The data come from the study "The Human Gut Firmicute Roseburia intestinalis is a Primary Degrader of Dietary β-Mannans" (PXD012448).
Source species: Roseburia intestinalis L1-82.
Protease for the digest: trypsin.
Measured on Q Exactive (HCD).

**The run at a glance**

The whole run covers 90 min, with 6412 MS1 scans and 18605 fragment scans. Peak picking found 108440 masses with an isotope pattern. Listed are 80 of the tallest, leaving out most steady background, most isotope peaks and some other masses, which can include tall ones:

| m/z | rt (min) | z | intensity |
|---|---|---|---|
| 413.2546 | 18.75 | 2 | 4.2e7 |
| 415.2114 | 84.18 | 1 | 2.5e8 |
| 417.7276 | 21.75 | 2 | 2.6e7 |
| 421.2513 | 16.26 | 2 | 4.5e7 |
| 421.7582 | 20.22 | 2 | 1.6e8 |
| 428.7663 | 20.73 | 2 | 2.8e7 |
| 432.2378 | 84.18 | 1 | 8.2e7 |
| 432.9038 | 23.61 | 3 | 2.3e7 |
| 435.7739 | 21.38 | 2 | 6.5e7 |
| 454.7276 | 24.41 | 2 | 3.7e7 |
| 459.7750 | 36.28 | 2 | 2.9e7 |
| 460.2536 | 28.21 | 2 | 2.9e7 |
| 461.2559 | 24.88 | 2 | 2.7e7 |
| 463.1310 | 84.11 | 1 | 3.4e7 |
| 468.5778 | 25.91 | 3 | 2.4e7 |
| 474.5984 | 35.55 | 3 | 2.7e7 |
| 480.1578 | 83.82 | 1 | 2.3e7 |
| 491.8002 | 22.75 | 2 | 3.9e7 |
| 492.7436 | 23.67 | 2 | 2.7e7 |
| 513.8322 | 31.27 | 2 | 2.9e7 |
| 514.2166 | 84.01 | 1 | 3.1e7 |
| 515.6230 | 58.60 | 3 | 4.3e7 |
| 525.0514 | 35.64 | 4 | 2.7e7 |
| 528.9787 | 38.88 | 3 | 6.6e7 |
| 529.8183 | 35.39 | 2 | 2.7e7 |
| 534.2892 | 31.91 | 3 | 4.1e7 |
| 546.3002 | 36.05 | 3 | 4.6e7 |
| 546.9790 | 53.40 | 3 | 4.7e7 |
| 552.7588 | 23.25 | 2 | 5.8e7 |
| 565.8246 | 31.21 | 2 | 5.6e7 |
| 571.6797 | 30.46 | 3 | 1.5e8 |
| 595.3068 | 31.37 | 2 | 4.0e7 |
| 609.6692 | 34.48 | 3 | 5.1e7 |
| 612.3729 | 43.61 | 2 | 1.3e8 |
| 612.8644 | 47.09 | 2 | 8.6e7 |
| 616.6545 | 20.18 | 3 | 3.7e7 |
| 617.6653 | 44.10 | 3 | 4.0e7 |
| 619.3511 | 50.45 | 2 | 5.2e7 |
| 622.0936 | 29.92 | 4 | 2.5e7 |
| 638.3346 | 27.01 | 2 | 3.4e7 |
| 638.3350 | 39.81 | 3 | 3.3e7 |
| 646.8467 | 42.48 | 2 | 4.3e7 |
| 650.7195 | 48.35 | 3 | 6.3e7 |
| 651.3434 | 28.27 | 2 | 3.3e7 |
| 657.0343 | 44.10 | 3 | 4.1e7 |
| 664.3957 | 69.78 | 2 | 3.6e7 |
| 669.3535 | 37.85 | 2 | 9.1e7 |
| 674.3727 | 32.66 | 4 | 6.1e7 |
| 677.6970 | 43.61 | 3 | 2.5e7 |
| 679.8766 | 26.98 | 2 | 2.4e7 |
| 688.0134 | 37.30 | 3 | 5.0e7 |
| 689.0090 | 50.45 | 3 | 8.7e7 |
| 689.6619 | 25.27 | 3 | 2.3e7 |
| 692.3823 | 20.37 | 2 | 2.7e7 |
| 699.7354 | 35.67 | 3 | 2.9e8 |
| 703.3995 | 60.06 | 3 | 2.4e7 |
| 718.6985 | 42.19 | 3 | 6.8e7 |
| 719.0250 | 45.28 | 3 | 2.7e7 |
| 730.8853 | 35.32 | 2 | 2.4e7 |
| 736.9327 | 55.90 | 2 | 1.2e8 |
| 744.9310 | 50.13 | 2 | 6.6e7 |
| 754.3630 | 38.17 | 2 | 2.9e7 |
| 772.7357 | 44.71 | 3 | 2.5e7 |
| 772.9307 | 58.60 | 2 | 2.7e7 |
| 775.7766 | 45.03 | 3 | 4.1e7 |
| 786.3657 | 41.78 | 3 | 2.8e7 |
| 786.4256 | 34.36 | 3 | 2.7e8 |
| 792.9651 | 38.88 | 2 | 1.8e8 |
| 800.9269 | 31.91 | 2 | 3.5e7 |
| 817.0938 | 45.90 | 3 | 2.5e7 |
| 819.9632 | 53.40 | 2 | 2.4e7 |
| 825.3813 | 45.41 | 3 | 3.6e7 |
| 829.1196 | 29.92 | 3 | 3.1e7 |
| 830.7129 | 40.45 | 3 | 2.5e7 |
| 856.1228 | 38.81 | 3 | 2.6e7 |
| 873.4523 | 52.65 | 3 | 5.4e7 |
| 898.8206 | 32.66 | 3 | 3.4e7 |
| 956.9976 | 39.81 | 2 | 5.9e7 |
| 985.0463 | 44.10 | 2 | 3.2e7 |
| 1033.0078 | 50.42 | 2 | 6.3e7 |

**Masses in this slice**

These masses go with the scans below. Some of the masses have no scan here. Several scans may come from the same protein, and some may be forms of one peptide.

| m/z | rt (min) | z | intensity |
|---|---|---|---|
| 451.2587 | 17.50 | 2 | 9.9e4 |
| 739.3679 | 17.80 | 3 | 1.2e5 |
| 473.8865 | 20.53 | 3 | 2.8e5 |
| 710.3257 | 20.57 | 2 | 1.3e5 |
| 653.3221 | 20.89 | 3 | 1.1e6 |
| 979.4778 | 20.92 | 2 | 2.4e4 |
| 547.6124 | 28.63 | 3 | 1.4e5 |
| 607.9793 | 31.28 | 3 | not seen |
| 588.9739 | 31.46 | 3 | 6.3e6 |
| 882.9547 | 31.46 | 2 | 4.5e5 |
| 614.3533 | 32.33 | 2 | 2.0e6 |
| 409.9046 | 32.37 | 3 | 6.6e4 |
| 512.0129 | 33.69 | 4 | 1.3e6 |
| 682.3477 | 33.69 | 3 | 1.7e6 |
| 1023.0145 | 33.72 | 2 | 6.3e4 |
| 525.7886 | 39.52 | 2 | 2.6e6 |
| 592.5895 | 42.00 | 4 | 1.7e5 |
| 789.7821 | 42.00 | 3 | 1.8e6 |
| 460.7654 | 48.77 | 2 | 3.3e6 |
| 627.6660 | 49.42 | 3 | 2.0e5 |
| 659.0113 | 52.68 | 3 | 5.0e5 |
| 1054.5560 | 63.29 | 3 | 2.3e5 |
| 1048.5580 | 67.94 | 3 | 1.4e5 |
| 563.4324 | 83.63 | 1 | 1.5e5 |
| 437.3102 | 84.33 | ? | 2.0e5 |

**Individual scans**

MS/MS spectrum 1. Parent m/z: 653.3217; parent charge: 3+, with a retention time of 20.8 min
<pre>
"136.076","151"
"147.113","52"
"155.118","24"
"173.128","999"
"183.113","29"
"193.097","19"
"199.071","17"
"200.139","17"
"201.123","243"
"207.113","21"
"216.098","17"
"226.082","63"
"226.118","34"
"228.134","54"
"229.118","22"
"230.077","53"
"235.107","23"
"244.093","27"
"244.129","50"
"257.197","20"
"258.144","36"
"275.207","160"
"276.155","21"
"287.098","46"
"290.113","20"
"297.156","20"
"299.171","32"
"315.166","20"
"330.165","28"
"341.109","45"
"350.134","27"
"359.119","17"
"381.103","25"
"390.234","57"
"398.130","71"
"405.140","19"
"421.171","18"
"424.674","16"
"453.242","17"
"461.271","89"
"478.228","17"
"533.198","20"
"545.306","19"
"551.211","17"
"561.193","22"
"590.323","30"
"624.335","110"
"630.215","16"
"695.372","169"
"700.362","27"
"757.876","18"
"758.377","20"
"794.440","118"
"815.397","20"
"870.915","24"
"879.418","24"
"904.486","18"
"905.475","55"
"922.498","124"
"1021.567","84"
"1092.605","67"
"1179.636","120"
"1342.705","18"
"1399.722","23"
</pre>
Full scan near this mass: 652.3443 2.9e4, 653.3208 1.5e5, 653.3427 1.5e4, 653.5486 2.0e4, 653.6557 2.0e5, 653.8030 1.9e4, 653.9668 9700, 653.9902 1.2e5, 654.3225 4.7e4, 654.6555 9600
Peak identities:
147.113,y1 +K
275.207,y2 +K
390.234,y3 +D
461.271,y4 +A
624.335,y5 +Y
695.372,y6 +A
794.440,y7 +V
922.498,y8 +Q
1021.567,y9 +V
1092.605,y10 +A
1179.636,y11 +S
590.323,y11++
1342.705,y12 +Y
1399.722,y13 +G
700.362,y13++
757.876,y14++ +D
879.418,y16++ +EN
201.123,b2 +TV
330.165,b3 +E
257.197,y2-H2O
904.486,y8-H2O
905.475,y8-NH3
453.242,y8-NH3++
183.113,b2-H2O
173.128,a2
200.139,internal VQ-CO
207.113,internal AY-CO
216.098,internal EN-CO
226.082,internal EN-H2O
228.134,internal VQ
229.118,internal VE
230.077,internal ND
235.107,internal AY
244.093,internal EN
244.129,internal DK
258.144,internal SAV
287.098,internal NDG
299.171,internal AVQ
315.166,internal ADK
341.109,internal END-H2O
350.134,internal YAD
359.119,internal END
421.171,internal AYAD
478.228,internal YADK
136.076,Imm-Y
758.377,y14++ isotope
What it could be:
- TVENDGYSAVQVAYADKK 99%

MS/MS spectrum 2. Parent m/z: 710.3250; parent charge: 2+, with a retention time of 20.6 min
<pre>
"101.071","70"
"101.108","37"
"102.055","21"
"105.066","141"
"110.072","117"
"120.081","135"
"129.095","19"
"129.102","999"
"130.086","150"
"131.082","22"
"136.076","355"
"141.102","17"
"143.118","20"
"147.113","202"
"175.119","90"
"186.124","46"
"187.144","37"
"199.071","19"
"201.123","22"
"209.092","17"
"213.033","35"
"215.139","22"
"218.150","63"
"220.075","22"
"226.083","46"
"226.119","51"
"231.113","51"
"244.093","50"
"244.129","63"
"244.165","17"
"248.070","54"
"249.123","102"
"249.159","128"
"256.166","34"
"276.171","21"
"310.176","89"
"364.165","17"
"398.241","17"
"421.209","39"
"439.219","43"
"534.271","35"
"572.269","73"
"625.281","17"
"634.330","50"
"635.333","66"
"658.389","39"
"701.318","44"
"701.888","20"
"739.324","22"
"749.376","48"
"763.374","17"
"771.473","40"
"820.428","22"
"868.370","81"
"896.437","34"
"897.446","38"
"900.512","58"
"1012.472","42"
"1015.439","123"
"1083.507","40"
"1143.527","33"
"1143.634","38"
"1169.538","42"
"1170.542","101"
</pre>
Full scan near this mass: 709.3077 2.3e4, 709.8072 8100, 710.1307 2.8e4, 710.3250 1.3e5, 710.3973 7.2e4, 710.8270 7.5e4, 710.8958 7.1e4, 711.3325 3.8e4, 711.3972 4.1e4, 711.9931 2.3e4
Peak identities:
147.113,y1 +K
310.176,y2 +Y
439.219,y3 +E
625.281,y5 +AD
739.324,y6 +N
868.370,y7 +E
1015.439,y8 +F
1143.527,y9 +K
572.269,y9++
129.102,y1-H2O
130.086,y1-NH3
421.209,y3-H2O
534.271,b4-H2O
102.055,a1
249.123,a2
701.318,parent-H2O++
101.108,Imm-K
120.081,Imm-F
136.076,Imm-Y
What it could be:
- EFKFENADEYK 99%
Probably co-isolated: LYDKELLQQAAK, 2+, precursor 710.40. Ions: y2 218.150, y6 658.389, y7 771.473, y8 900.512, y10 1143.634

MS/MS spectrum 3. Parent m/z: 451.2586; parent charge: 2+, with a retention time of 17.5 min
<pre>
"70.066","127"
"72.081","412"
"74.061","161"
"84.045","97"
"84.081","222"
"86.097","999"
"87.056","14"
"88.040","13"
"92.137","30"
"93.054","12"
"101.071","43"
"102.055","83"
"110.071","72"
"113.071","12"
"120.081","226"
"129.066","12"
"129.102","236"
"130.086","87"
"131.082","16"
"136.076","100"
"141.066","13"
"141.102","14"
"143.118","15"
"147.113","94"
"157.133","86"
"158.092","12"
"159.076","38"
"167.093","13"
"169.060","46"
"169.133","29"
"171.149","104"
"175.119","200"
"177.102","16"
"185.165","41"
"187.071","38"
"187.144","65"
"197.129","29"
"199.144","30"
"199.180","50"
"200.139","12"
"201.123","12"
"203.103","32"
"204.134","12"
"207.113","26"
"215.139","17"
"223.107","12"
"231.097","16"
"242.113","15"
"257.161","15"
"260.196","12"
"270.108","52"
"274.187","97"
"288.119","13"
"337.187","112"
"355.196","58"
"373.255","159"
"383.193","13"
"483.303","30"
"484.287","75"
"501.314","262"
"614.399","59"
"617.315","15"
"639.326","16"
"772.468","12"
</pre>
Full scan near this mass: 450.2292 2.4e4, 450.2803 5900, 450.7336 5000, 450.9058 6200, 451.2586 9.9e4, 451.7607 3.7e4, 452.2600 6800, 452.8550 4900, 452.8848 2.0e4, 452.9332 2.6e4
Peak identities:
175.119,y1 +R
274.187,y2 +V
373.255,y3 +V
501.314,y4 +Q
614.399,y5 +L
772.468,y7 +GT
187.071,b2 +EG
288.119,b3 +T
158.092,y1-NH3
257.161,y2-NH3
483.303,y4-H2O
484.287,y4-NH3
169.060,b2-H2O
270.108,b3-H2O
383.193,b4-H2O
102.055,a1
159.076,a2
171.149,internal VV-CO
187.144,internal TL-CO
197.129,internal TL-H2O
199.144,internal VV
215.139,internal TL
72.081,Imm-V
74.061,Imm-T
84.045,Imm-E-H2O
86.097,Imm-L/I
101.071,Imm-Q
What it could be:
- EGTLQVVR 99%

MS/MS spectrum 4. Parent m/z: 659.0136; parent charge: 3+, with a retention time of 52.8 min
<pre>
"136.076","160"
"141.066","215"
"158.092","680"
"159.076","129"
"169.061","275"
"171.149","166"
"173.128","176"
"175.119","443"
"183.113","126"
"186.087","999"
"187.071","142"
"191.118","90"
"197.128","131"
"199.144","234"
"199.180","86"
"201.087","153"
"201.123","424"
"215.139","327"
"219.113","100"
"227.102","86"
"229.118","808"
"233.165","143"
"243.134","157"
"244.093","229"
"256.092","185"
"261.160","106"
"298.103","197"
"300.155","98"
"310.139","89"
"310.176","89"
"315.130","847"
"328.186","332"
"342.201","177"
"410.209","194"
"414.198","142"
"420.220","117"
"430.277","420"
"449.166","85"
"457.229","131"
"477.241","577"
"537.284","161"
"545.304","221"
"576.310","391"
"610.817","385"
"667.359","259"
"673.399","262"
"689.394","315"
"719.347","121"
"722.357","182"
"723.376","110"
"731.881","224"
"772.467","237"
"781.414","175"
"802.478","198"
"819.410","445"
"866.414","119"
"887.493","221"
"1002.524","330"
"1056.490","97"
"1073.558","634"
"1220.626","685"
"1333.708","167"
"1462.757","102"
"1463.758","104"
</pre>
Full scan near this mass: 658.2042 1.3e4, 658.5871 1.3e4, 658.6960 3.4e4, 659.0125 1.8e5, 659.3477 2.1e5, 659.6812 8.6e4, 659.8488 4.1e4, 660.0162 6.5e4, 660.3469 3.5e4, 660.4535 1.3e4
Peak identities:
175.119,y1 +R
430.277,y4 +AIA
545.304,y5 +D
673.399,y6 +K
772.467,y7 +V
887.493,y8 +D
1002.524,y9 +D
1073.558,y10 +A
537.284,y10++
1220.626,y11 +F
610.817,y11++
1333.708,y12 +I
667.359,y12++
1462.757,y13 +E
731.881,y13++
781.414,y14++ +V
186.087,b2 +NA
315.130,b3 +E
414.198,b4 +V
169.061,b2-NH3
298.103,b3-NH3
158.092,a2
159.076,internal AD-CO
171.149,internal VV-CO
187.071,internal AD
191.118,internal FA-CO
199.144,internal VV
201.087,internal AE
201.123,internal EV-CO
215.139,internal EI-CO
219.113,internal FA
229.118,internal EV
233.165,internal IF-CO
243.134,internal EI
261.160,internal IF
300.155,internal AEV
310.176,internal EVV-H2O
328.186,internal EVV
342.201,internal VEI
449.166,internal FADD
457.229,internal EVVE
1463.758,y13 isotope
What it could be:
- NAEVVEIFADDVKDAIAR 99%

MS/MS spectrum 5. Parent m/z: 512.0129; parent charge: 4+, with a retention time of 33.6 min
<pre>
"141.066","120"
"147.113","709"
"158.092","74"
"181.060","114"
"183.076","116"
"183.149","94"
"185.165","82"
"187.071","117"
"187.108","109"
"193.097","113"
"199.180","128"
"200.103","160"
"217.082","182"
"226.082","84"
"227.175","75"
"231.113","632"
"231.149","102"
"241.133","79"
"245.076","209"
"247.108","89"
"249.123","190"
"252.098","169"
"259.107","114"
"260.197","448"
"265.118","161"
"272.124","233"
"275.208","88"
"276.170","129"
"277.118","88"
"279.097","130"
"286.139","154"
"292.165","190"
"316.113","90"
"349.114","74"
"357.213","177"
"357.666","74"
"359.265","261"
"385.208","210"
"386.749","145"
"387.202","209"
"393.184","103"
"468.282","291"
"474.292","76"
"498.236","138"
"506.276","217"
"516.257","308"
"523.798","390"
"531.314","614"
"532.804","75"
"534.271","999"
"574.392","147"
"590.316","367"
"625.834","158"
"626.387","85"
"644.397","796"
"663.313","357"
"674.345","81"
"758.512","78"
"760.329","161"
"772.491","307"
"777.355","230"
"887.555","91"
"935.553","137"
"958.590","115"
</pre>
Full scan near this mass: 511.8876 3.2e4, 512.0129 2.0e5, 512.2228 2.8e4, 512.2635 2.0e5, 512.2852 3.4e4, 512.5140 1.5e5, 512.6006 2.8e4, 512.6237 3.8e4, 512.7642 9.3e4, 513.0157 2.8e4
Peak identities:
147.113,y1 +K
260.197,y2 +I
359.265,y3 +V
474.292,y4 +D
531.314,y5 +G
644.397,y6 +L
772.491,y7 +K
386.749,y7++
935.553,y8 +Y
468.282,y8++
532.804,y9++ +E
590.316,y10++ +D
625.834,y11++ +A
277.118,b2 +EF
626.387,y6-H2O
523.798,y9-H2O++
674.345,y12-NH3++
259.107,b2-H2O
387.202,b3-H2O
534.271,b4-H2O
663.313,b5-H2O
777.355,b6-H2O
249.123,a2
187.071,internal AD
217.082,internal DE-CO
245.076,internal DE
272.124,internal GDV
276.170,internal FK
286.139,internal LGD
292.165,internal YK
316.113,internal ADE
385.208,internal LGDV
What it could be:
- EFKFENADEYKLGDVIK 99%

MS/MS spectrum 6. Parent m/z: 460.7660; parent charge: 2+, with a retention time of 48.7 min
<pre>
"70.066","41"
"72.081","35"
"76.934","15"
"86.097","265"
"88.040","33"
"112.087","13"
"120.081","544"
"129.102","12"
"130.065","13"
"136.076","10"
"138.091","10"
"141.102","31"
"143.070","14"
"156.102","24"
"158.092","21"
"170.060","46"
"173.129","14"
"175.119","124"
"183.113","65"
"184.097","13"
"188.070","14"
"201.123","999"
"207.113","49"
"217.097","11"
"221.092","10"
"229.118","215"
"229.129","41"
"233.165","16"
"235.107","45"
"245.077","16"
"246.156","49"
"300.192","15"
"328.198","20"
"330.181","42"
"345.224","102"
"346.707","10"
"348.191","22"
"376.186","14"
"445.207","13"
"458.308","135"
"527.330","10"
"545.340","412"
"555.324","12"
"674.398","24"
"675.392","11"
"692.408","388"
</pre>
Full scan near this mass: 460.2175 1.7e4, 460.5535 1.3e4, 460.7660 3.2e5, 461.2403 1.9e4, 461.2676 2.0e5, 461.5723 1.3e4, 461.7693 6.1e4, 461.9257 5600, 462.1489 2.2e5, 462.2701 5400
Peak identities: none made
What it could be: unknown

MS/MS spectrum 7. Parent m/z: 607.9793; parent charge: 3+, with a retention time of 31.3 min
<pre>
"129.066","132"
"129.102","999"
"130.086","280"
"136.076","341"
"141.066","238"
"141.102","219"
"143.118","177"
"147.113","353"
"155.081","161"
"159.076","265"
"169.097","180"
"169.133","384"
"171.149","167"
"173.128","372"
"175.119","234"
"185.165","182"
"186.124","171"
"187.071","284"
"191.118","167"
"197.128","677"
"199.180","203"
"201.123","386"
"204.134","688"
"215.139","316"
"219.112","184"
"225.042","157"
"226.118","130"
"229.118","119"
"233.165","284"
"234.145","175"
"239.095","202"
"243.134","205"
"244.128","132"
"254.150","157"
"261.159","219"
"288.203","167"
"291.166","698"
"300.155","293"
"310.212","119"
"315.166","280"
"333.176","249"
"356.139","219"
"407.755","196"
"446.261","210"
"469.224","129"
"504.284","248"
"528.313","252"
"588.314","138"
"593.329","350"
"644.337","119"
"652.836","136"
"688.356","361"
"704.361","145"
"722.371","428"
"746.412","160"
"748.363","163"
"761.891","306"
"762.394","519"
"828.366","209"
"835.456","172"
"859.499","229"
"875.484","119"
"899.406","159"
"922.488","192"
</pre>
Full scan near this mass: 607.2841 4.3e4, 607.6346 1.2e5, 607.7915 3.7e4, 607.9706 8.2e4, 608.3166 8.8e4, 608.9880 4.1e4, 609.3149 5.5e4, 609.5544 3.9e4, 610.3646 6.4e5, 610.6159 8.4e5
Peak identities:
147.113,y1 +K
234.145,y2 +S
762.394,y7
875.484,y8 +I
588.314,y11++ +GDK
652.836,y12++ +E
688.356,y13++ +A
761.891,y14++ +F
187.071,b2 +AD
300.155,b3 +I
129.102,y1-H2O
130.086,y1-NH3
201.123,y4-NH3++
159.076,a2
226.118,internal ATA-H2O
244.128,internal ATA
What it could be:
- ADIFAEGDKID[Carbamidomethyl]ATAISK 60%
- ADIFAEGDKIDATAISK[Carbamidomethyl] 5%

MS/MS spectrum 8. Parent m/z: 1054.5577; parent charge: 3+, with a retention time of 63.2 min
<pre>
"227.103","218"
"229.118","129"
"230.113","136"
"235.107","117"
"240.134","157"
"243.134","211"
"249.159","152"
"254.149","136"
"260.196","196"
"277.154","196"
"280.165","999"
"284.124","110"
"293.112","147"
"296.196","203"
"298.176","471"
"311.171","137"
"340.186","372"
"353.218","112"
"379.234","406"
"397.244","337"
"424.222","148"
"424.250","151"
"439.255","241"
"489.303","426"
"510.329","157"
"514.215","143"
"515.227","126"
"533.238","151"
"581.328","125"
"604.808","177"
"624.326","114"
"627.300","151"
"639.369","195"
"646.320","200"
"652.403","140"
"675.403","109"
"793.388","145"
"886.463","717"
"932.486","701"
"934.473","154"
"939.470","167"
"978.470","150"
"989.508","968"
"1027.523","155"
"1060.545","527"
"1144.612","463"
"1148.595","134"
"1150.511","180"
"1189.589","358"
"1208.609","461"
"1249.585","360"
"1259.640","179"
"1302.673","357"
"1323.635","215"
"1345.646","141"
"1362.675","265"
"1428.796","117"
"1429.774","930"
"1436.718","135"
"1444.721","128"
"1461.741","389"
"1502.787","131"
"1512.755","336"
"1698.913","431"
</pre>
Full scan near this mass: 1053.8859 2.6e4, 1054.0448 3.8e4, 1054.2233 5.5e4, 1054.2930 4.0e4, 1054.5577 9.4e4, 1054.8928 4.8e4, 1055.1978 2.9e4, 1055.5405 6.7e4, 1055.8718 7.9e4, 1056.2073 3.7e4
Peak identities:
260.196,y2 +IK
489.303,y4 +TQ
675.403,y6 +SV
932.486,y8 +PC[Carbamidomethyl]
989.508,y9 +G
1060.545,y10 +A
1189.589,y11 +E
1302.673,y12 +L
1502.787,y14 +TV
1698.913,y16 +PV
533.238,b5
646.320,b6 +I
793.388,b7 +F
978.470,b9 +NA
1150.511,b11 +DG
1249.585,b12 +V
1362.675,b13 +L
1461.741,b14 +V
240.134,b3-CH4SO
515.227,b5-H2O
1345.646,b13-NH3
1444.721,b14-NH3
280.165,internal PVT-H2O
296.196,internal VPV
298.176,internal PVT
397.244,internal VPVT
510.329,internal PVTVL
639.369,internal PVTVLE
What it could be:
- VGM[Oxidation]TQIFNADGVLVPVTVLEAGPC[Carbamidomethyl]SVTQIK with an M+2 precursor 99%

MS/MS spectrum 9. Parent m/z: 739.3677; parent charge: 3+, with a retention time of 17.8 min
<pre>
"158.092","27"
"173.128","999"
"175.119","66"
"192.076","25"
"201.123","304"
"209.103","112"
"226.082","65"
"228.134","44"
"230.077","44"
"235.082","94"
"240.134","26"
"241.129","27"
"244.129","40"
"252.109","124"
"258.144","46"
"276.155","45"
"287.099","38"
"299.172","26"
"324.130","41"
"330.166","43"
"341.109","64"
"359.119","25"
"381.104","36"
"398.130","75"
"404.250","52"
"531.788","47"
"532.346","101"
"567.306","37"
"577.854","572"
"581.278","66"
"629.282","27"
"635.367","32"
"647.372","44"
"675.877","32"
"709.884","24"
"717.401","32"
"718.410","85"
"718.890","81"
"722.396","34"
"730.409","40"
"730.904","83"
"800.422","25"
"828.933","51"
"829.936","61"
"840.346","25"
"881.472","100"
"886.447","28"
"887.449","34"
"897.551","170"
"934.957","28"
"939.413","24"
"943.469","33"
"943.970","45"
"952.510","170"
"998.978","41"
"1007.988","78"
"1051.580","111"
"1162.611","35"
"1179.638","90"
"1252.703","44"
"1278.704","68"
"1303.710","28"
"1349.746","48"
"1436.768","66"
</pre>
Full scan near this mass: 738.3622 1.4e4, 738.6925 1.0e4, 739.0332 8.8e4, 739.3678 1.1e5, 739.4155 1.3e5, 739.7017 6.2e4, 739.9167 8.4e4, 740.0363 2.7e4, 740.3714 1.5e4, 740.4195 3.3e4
Peak identities:
276.155,y2 +EK
404.250,y3 +K
532.346,y4 +K
647.372,y5 +D
718.410,y6 +A
881.472,y7 +Y
952.510,y8 +A
1051.580,y9 +V
1179.638,y10 +Q
1278.704,y11 +V
1349.746,y12 +A
1436.768,y13 +S
718.890,y13++
800.422,y14++ +Y
828.933,y15++ +G
886.447,y16++ +D
943.469,y17++ +N
1007.988,y18++ +E
201.123,b2 +TV
330.166,b3 +E
258.144,y2-H2O
1162.611,y10-NH3
709.884,y13-H2O++
934.957,y17-NH3++
998.978,y18-H2O++
173.128,a2
228.134,internal VQ
230.077,internal ND
244.129,internal DK
287.099,internal NDG
299.172,internal AVQ
341.109,internal END-H2O
359.119,internal END
943.970,y17++ isotope
What it could be:
- TVENDGYSAVQVAYADKKEK with an M+1 precursor 98%

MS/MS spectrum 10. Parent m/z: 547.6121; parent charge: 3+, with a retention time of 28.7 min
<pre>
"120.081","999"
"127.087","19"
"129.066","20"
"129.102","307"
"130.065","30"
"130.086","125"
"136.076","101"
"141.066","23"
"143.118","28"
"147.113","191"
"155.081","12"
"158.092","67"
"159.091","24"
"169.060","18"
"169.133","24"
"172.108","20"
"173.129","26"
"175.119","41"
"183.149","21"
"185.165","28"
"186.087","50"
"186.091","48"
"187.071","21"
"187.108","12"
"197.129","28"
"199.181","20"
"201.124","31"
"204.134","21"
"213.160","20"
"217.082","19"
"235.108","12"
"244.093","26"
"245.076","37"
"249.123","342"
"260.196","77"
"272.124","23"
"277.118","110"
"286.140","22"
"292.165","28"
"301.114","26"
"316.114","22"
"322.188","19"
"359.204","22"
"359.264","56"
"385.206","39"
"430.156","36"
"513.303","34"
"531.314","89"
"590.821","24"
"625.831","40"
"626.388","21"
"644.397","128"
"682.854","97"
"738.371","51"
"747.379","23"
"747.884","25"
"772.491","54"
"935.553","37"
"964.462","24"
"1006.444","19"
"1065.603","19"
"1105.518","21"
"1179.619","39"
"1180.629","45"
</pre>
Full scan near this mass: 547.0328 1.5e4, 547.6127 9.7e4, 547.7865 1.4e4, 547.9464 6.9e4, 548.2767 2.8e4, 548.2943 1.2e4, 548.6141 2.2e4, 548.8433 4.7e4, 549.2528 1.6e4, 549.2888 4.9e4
Against scan 5, this peptide measures about 404.21 Da lighter. Recurring here: scan 5's y1, y2, y3, y5, y6, y7, y8 and y11++.
Peak identities:
147.113,y1 +K
260.196,y2 +I
359.264,y3 +V
531.314,y5 +GD
644.397,y6 +L
772.491,y7 +K
935.553,y8 +Y
1179.619,y10 +DE
625.831,y11++ +A
682.854,y12++ +N
747.379,y13++ +E
277.118,b2 +FE
129.102,y1-H2O
130.086,y1-NH3
513.303,y5-H2O
626.388,y6-H2O
738.371,y13-H2O++
249.123,a2
158.092,internal NA-CO
185.165,internal VI-CO
186.087,internal NA
187.071,internal AD
213.160,internal VI
217.082,internal DE-CO
244.093,internal EN
245.076,internal DE
272.124,internal GDV
286.140,internal LGD
292.165,internal YK
301.114,internal NAD
316.114,internal ADE
385.206,internal LGDV
430.156,internal ENAD
120.081,Imm-F
136.076,Imm-Y
747.884,y13++ isotope
1180.629,y10 isotope
What it could be:
- FENADEYKLGDVIK 99%

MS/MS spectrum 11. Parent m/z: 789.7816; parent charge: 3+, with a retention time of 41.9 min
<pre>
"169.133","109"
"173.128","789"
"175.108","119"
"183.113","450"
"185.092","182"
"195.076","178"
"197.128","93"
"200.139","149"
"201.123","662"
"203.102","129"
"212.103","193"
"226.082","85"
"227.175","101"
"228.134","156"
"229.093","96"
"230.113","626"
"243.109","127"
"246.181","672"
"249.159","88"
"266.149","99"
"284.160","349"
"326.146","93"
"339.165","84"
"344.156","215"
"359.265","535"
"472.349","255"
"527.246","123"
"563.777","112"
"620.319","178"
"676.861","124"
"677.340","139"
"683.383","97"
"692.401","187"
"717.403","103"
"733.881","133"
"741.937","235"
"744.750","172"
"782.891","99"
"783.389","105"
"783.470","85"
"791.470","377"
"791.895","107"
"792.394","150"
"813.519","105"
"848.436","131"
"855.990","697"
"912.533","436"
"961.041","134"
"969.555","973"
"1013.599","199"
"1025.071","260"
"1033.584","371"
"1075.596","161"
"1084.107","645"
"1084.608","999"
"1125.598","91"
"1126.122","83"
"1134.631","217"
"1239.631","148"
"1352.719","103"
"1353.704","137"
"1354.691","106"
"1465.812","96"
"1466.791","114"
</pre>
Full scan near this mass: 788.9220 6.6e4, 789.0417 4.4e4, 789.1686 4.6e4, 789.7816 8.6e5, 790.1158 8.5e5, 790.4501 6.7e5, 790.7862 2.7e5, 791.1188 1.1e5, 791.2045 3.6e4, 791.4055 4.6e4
Peak identities:
246.181,y2 +VK
359.265,y3 +L
472.349,y4 +L
813.519,y7 +NNL
1013.599,y9 +AE
692.401,y12++ +RVD
741.937,y13++ +V
791.470,y14++ +V
855.990,y15++ +E
912.533,y16++ +L
969.555,y17++ +N
1033.584,y18++ +Q
1084.107,y19++ +T
1134.631,y20++ +T
201.123,b2 +VT
961.041,y17-NH3++
1025.071,y18-NH3++
1075.596,y19-NH3++
1126.122,y20-NH3++
183.113,b2-H2O
284.160,b3-H2O
527.246,b5-NH3
173.128,a2
175.108,internal TT-CO
185.092,internal TT-H2O
200.139,internal NL-CO
203.102,internal TT
212.103,internal TQ-H2O
227.175,internal LL
228.134,internal NL
229.093,internal NN
230.113,internal TQ
243.109,internal QN
326.146,internal TQN-H2O
344.156,internal TQN
1084.608,y19++ isotope
What it could be:
- VTTQNLEVVRVDAENNLLLVK 99%

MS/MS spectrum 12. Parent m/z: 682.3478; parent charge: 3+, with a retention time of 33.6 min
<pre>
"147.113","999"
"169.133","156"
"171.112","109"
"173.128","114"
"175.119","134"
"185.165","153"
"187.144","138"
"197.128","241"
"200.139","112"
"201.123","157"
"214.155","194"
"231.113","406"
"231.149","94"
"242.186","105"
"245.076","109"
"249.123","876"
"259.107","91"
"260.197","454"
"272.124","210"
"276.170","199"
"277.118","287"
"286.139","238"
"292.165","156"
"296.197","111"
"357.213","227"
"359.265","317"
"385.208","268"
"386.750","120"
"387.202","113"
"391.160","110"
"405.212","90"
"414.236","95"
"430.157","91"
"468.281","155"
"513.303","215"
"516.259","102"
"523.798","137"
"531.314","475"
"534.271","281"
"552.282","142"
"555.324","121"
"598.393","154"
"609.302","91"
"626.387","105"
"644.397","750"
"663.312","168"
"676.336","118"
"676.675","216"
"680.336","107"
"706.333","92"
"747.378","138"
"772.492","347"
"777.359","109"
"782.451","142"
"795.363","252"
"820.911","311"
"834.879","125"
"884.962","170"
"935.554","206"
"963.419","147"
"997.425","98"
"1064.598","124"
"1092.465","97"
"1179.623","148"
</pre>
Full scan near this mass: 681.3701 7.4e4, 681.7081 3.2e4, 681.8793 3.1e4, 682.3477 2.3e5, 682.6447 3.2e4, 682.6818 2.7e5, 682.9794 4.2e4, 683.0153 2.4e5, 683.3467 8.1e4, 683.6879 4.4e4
The same neutral mass as scan 5, at another charge and at about the same time. Recurring here: scan 5's y2, y3, y5, y6, y7, y7++, y8 and y8++.
Peak identities:
147.113,y1 +K
260.197,y2 +I
359.265,y3 +V
531.314,y5 +GD
644.397,y6 +L
772.492,y7 +K
386.750,y7++
935.554,y8 +Y
468.281,y8++
1064.598,y9 +E
1179.623,y10 +D
747.378,y13++ +ENA
820.911,y14++ +F
884.962,y15++ +K
277.118,b2 +EF
405.212,b3 +K
552.282,b4 +F
795.363,b6 +EN
242.186,y2-H2O
513.303,y5-H2O
626.387,y6-H2O
523.798,y9-H2O++
259.107,b2-H2O
387.202,b3-H2O
534.271,b4-H2O
663.312,b5-H2O
777.359,b6-H2O
963.419,b8-H2O
1092.465,b9-H2O
834.879,b14-H2O++
249.123,a2
676.336,parent-H2O+++
676.675,parent-NH3+++
171.112,internal LG
245.076,internal DE
272.124,internal GDV
276.170,internal FK
286.139,internal LGD
292.165,internal YK
385.208,internal LGDV
391.160,internal FEN
414.236,internal KLGD
430.157,internal ENAD
What it could be:
- EFKFENADEYKLGDVIK 99%

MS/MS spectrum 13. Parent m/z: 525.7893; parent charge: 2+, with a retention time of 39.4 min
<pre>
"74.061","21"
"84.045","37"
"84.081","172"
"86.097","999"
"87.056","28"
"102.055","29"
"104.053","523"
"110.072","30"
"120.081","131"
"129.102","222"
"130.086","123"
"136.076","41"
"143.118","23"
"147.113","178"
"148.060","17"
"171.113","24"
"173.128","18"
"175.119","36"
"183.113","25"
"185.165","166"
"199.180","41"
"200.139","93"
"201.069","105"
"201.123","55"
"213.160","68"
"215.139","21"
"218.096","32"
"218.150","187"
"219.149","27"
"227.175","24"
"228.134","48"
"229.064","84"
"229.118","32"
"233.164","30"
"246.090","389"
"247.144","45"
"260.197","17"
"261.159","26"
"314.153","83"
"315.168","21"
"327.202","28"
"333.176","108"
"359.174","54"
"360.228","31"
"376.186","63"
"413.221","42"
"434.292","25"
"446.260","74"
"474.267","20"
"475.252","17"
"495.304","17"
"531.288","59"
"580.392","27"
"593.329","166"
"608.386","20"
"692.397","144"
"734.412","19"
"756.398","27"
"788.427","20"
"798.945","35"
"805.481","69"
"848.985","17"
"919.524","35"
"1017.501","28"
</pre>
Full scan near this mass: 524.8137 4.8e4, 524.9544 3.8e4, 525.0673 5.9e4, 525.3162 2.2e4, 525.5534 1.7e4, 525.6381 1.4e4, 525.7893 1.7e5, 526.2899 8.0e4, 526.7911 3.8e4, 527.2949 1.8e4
Peak identities:
147.113,y1 +K
218.150,y2 +A
333.176,y3 +D
446.260,y4 +L
593.329,y5 +F
692.397,y6 +V
805.481,y7 +I
919.524,y8 +N
246.090,b2 +MN
359.174,b3 +I
129.102,y1-H2O
130.086,y1-NH3
200.139,y2-H2O
201.123,y2-NH3
315.168,y3-H2O
229.064,b2-NH3
218.096,a2
185.165,internal IV-CO
213.160,internal IV
219.149,internal VF-CO
228.134,internal NI
229.118,internal LD
233.164,internal FL-CO
247.144,internal VF
261.159,internal FL
327.202,internal NIV
360.228,internal IVF
376.186,internal FLD
474.267,internal NIVF
475.252,internal VFLD
84.081,Imm-K-NH3
86.097,Imm-L/I
87.056,Imm-N
104.053,Imm-M
120.081,Imm-F
What it could be:
- MNIVFLDAK 99%

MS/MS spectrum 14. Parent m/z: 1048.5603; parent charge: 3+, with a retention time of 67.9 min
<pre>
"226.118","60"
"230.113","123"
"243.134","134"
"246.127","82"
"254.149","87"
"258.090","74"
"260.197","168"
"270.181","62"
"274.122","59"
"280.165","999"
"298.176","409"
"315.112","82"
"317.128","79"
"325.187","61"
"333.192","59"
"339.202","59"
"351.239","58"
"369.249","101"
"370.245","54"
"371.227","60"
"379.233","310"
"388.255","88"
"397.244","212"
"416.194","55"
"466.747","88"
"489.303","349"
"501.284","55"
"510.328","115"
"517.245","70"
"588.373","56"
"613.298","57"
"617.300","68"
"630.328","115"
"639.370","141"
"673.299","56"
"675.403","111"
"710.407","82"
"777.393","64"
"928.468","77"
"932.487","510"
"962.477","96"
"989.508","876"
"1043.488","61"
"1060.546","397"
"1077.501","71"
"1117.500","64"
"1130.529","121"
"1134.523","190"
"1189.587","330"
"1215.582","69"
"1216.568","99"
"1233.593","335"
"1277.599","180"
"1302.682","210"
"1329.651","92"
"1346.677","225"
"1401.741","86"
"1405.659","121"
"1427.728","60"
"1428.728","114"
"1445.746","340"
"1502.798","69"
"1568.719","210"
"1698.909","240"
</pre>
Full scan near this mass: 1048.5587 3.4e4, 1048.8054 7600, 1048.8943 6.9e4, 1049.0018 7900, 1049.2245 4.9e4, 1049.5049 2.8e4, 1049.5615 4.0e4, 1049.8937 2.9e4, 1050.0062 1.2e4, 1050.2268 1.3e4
Peak identities:
260.197,y2 +IK
388.255,y3 +Q
489.303,y4 +T
588.373,y5 +V
675.403,y6 +S
932.487,y8 +PC[Carbamidomethyl]
466.747,y8++
989.508,y9 +G
1060.546,y10 +A
1189.587,y11 +E
1302.682,y12 +L
1401.741,y13 +V
1502.798,y14 +T
1698.909,y16 +PV
517.245,b5
630.328,b6 +I
777.393,b7 +F
962.477,b9 +NA
1077.501,b10 +D
1134.523,b11 +G
1233.593,b12 +V
1346.677,b13 +L
1445.746,b14 +V
370.245,y3-H2O
371.227,y3-NH3
613.298,b6-NH3
1117.500,b11-NH3
1215.582,b12-H2O
1216.568,b12-NH3
1329.651,b13-NH3
1427.728,b14-H2O
1428.728,b14-NH3
226.118,internal AGP
230.113,internal TQ
243.134,internal LE
258.090,internal PC[Carbamidomethyl]
270.181,internal GVL
280.165,internal PVT-H2O
298.176,internal PVT
315.112,internal GPC[Carbamidomethyl]
369.249,internal GVLV
397.244,internal VPVT
510.328,internal PVTVL
639.370,internal PVTVLE
673.299,internal PC[Carbamidomethyl]SVTQ
What it could be:
- VGMTQIFNADGVLVPVTVLEAGPC[Carbamidomethyl]SVTQIK 99%
Probably co-isolated: VGVC[Carbamidomethyl]IYQFSDNFMTLFR, 2+, precursor 1049.00. Ions: b4 416.194, y7 928.468, y9 1130.529, y10 1277.599, y11 1405.659, y12 1568.719

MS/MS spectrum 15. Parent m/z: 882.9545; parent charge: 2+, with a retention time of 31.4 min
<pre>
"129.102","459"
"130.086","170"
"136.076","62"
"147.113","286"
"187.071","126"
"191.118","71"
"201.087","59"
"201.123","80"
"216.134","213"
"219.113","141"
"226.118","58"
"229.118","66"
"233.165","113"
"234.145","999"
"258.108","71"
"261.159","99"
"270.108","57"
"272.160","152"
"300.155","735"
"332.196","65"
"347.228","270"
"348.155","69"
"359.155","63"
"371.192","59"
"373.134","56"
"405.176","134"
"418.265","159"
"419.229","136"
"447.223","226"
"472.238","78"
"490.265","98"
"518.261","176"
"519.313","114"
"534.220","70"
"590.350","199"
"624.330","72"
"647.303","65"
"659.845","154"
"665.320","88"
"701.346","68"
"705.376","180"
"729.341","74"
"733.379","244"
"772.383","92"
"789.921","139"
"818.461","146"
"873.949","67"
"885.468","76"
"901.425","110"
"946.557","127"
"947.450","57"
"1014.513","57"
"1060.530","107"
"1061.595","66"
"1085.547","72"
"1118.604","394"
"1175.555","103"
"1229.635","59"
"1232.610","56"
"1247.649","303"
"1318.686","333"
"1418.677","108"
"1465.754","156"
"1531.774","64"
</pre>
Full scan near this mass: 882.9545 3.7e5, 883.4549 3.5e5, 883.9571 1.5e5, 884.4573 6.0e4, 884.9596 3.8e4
Peak identities:
147.113,y1 +K
234.145,y2 +S
347.228,y3 +I
418.265,y4 +A
519.313,y5 +T
590.350,y6 +A
705.376,y7 +D
818.461,y8 +I
946.557,y9 +K
1118.604,y11 +GD
1247.649,y12 +E
624.330,y12++
1318.686,y13 +A
659.845,y13++
1465.754,y14 +F
733.379,y14++
789.921,y15++ +I
187.071,b2 +AD
300.155,b3 +I
447.223,b4 +F
518.261,b5 +A
647.303,b6 +E
947.450,b9 +GDK
1060.530,b10 +I
1175.555,b11 +D
1418.677,b14 +ATA
1531.774,b15 +I
129.102,y1-H2O
130.086,y1-NH3
216.134,y2-H2O
1229.635,y12-H2O
665.320,b13-H2O++
272.160,a3
419.229,a4
490.265,a5
873.949,parent-H2O++
191.118,internal FA-CO
201.087,internal AE
201.123,internal IS
219.113,internal FA
229.118,internal DI
233.165,internal IF-CO
258.108,internal AEG
261.159,internal IF
332.196,internal IFA
348.155,internal FAE
359.155,internal DATA
373.134,internal AEGD
405.176,internal FAEG
472.238,internal DKID
What it could be:
- ADIFAEGDKIDATAISK 99%

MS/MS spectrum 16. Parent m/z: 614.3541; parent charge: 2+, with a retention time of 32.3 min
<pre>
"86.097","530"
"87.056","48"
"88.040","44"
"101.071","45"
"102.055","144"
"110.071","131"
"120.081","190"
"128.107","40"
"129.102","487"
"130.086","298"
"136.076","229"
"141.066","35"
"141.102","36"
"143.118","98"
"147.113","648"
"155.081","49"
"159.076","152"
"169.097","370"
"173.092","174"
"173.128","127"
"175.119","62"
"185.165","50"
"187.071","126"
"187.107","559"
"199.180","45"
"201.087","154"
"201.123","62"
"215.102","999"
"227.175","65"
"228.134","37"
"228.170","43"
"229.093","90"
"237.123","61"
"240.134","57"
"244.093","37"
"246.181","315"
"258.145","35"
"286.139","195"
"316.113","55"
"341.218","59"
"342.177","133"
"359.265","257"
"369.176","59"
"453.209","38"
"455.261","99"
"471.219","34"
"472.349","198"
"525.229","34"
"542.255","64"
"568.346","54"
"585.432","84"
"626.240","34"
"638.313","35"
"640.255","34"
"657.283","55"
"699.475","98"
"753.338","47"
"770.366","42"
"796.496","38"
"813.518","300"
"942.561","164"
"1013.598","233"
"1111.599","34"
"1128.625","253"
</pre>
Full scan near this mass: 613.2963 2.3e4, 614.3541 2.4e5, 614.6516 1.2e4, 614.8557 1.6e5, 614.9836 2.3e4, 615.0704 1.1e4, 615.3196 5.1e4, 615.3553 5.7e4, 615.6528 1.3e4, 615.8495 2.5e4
Relative to scan 11, the neutral mass is about 1139.63 Da lighter. Recurring here: that scan's y2, y3, y4, y7 and y9.
Peak identities:
147.113,y1 +K
246.181,y2 +V
359.265,y3 +L
472.349,y4 +L
585.432,y5 +L
699.475,y6 +N
813.518,y7 +N
942.561,y8 +E
1013.598,y9 +A
1128.625,y10 +D
215.102,b2 +VD
286.139,b3 +A
129.102,y1-H2O
130.086,y1-NH3
228.170,y2-H2O
796.496,y7-NH3
1111.599,y10-NH3
626.240,b6-NH3
187.107,a2
258.145,a3
159.076,internal DA-CO
173.092,internal AE-CO
187.071,internal DA
199.180,internal LL-CO
201.087,internal AE
227.175,internal LL
228.134,internal NL
229.093,internal NN
244.093,internal EN
316.113,internal DAE
341.218,internal NLL
342.177,internal NNL
455.261,internal NNLL
471.219,internal ENNL
86.097,Imm-L/I
87.056,Imm-N
88.040,Imm-D
102.055,Imm-E
What it could be:
- VDAENNLLLVK 99%

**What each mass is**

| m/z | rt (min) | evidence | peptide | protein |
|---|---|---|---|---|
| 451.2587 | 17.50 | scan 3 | EGTLQVVR | Phosphoglycerate mutase family protein (C7G5Y0) |
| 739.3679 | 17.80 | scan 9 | TVENDGYSAVQVAYADKKEK with an M+1 precursor | rplC |
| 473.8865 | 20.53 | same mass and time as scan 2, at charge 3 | EFKFENADEYK | rplC |
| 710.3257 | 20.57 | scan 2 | EFKFENADEYK | rplC |
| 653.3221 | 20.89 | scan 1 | TVENDGYSAVQVAYADKK | rplC |
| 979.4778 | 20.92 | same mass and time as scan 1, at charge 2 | TVENDGYSAVQVAYADKK | rplC |
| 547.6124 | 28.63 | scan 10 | FENADEYKLGDVIK | rplC |
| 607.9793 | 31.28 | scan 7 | ADIFAEGDKID[Carbamidomethyl]ATAISK (uncertain) | rplC, if the peptide is right |
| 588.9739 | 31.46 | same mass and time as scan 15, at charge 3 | ADIFAEGDKIDATAISK | rplC |
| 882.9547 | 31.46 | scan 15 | ADIFAEGDKIDATAISK | rplC |
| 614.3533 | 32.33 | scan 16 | VDAENNLLLVK | rplC |
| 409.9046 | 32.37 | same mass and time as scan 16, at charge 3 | VDAENNLLLVK | rplC |
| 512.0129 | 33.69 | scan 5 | EFKFENADEYKLGDVIK | rplC |
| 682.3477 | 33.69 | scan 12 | EFKFENADEYKLGDVIK | rplC |
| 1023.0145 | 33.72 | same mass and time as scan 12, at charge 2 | EFKFENADEYKLGDVIK | rplC |
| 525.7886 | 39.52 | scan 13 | MNIVFLDAK | 2-hydroxyacid dehydrogenase (A0AAQ2UFW5) |
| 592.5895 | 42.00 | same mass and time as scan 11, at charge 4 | VTTQNLEVVRVDAENNLLLVK | rplC |
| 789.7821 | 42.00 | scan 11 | VTTQNLEVVRVDAENNLLLVK | rplC |
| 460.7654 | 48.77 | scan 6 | unknown | - |
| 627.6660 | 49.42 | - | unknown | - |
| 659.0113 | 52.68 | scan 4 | NAEVVEIFADDVKDAIAR | Phosphoglycerate mutase family protein (C7G5Y0) |
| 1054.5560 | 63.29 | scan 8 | VGM[Oxidation]TQIFNADGVLVPVTVLEAGPC[Carbamidomethyl]SVTQIK with an M+2 precursor | rplC |
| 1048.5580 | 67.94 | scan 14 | VGMTQIFNADGVLVPVTVLEAGPC[Carbamidomethyl]SVTQIK | rplC |
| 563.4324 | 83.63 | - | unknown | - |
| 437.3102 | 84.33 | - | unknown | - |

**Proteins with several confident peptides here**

- Scans 1, 2, 5, 8, 9, 10, 11, 12, 14, 15 and 16: 9 peptides of Large ribosomal subunit protein uL3 (rplC, C7GD05). These scans cover residues 10-59, 98-131 and 186-206 of its 227 residues. Scan 7 may belong here too.
- Scans 3 and 4: 2 peptides of Phosphoglycerate mutase family protein (pspB_2, C7G5Y0). These scans cover residues 48-55 and 182-199 of its 204 residues.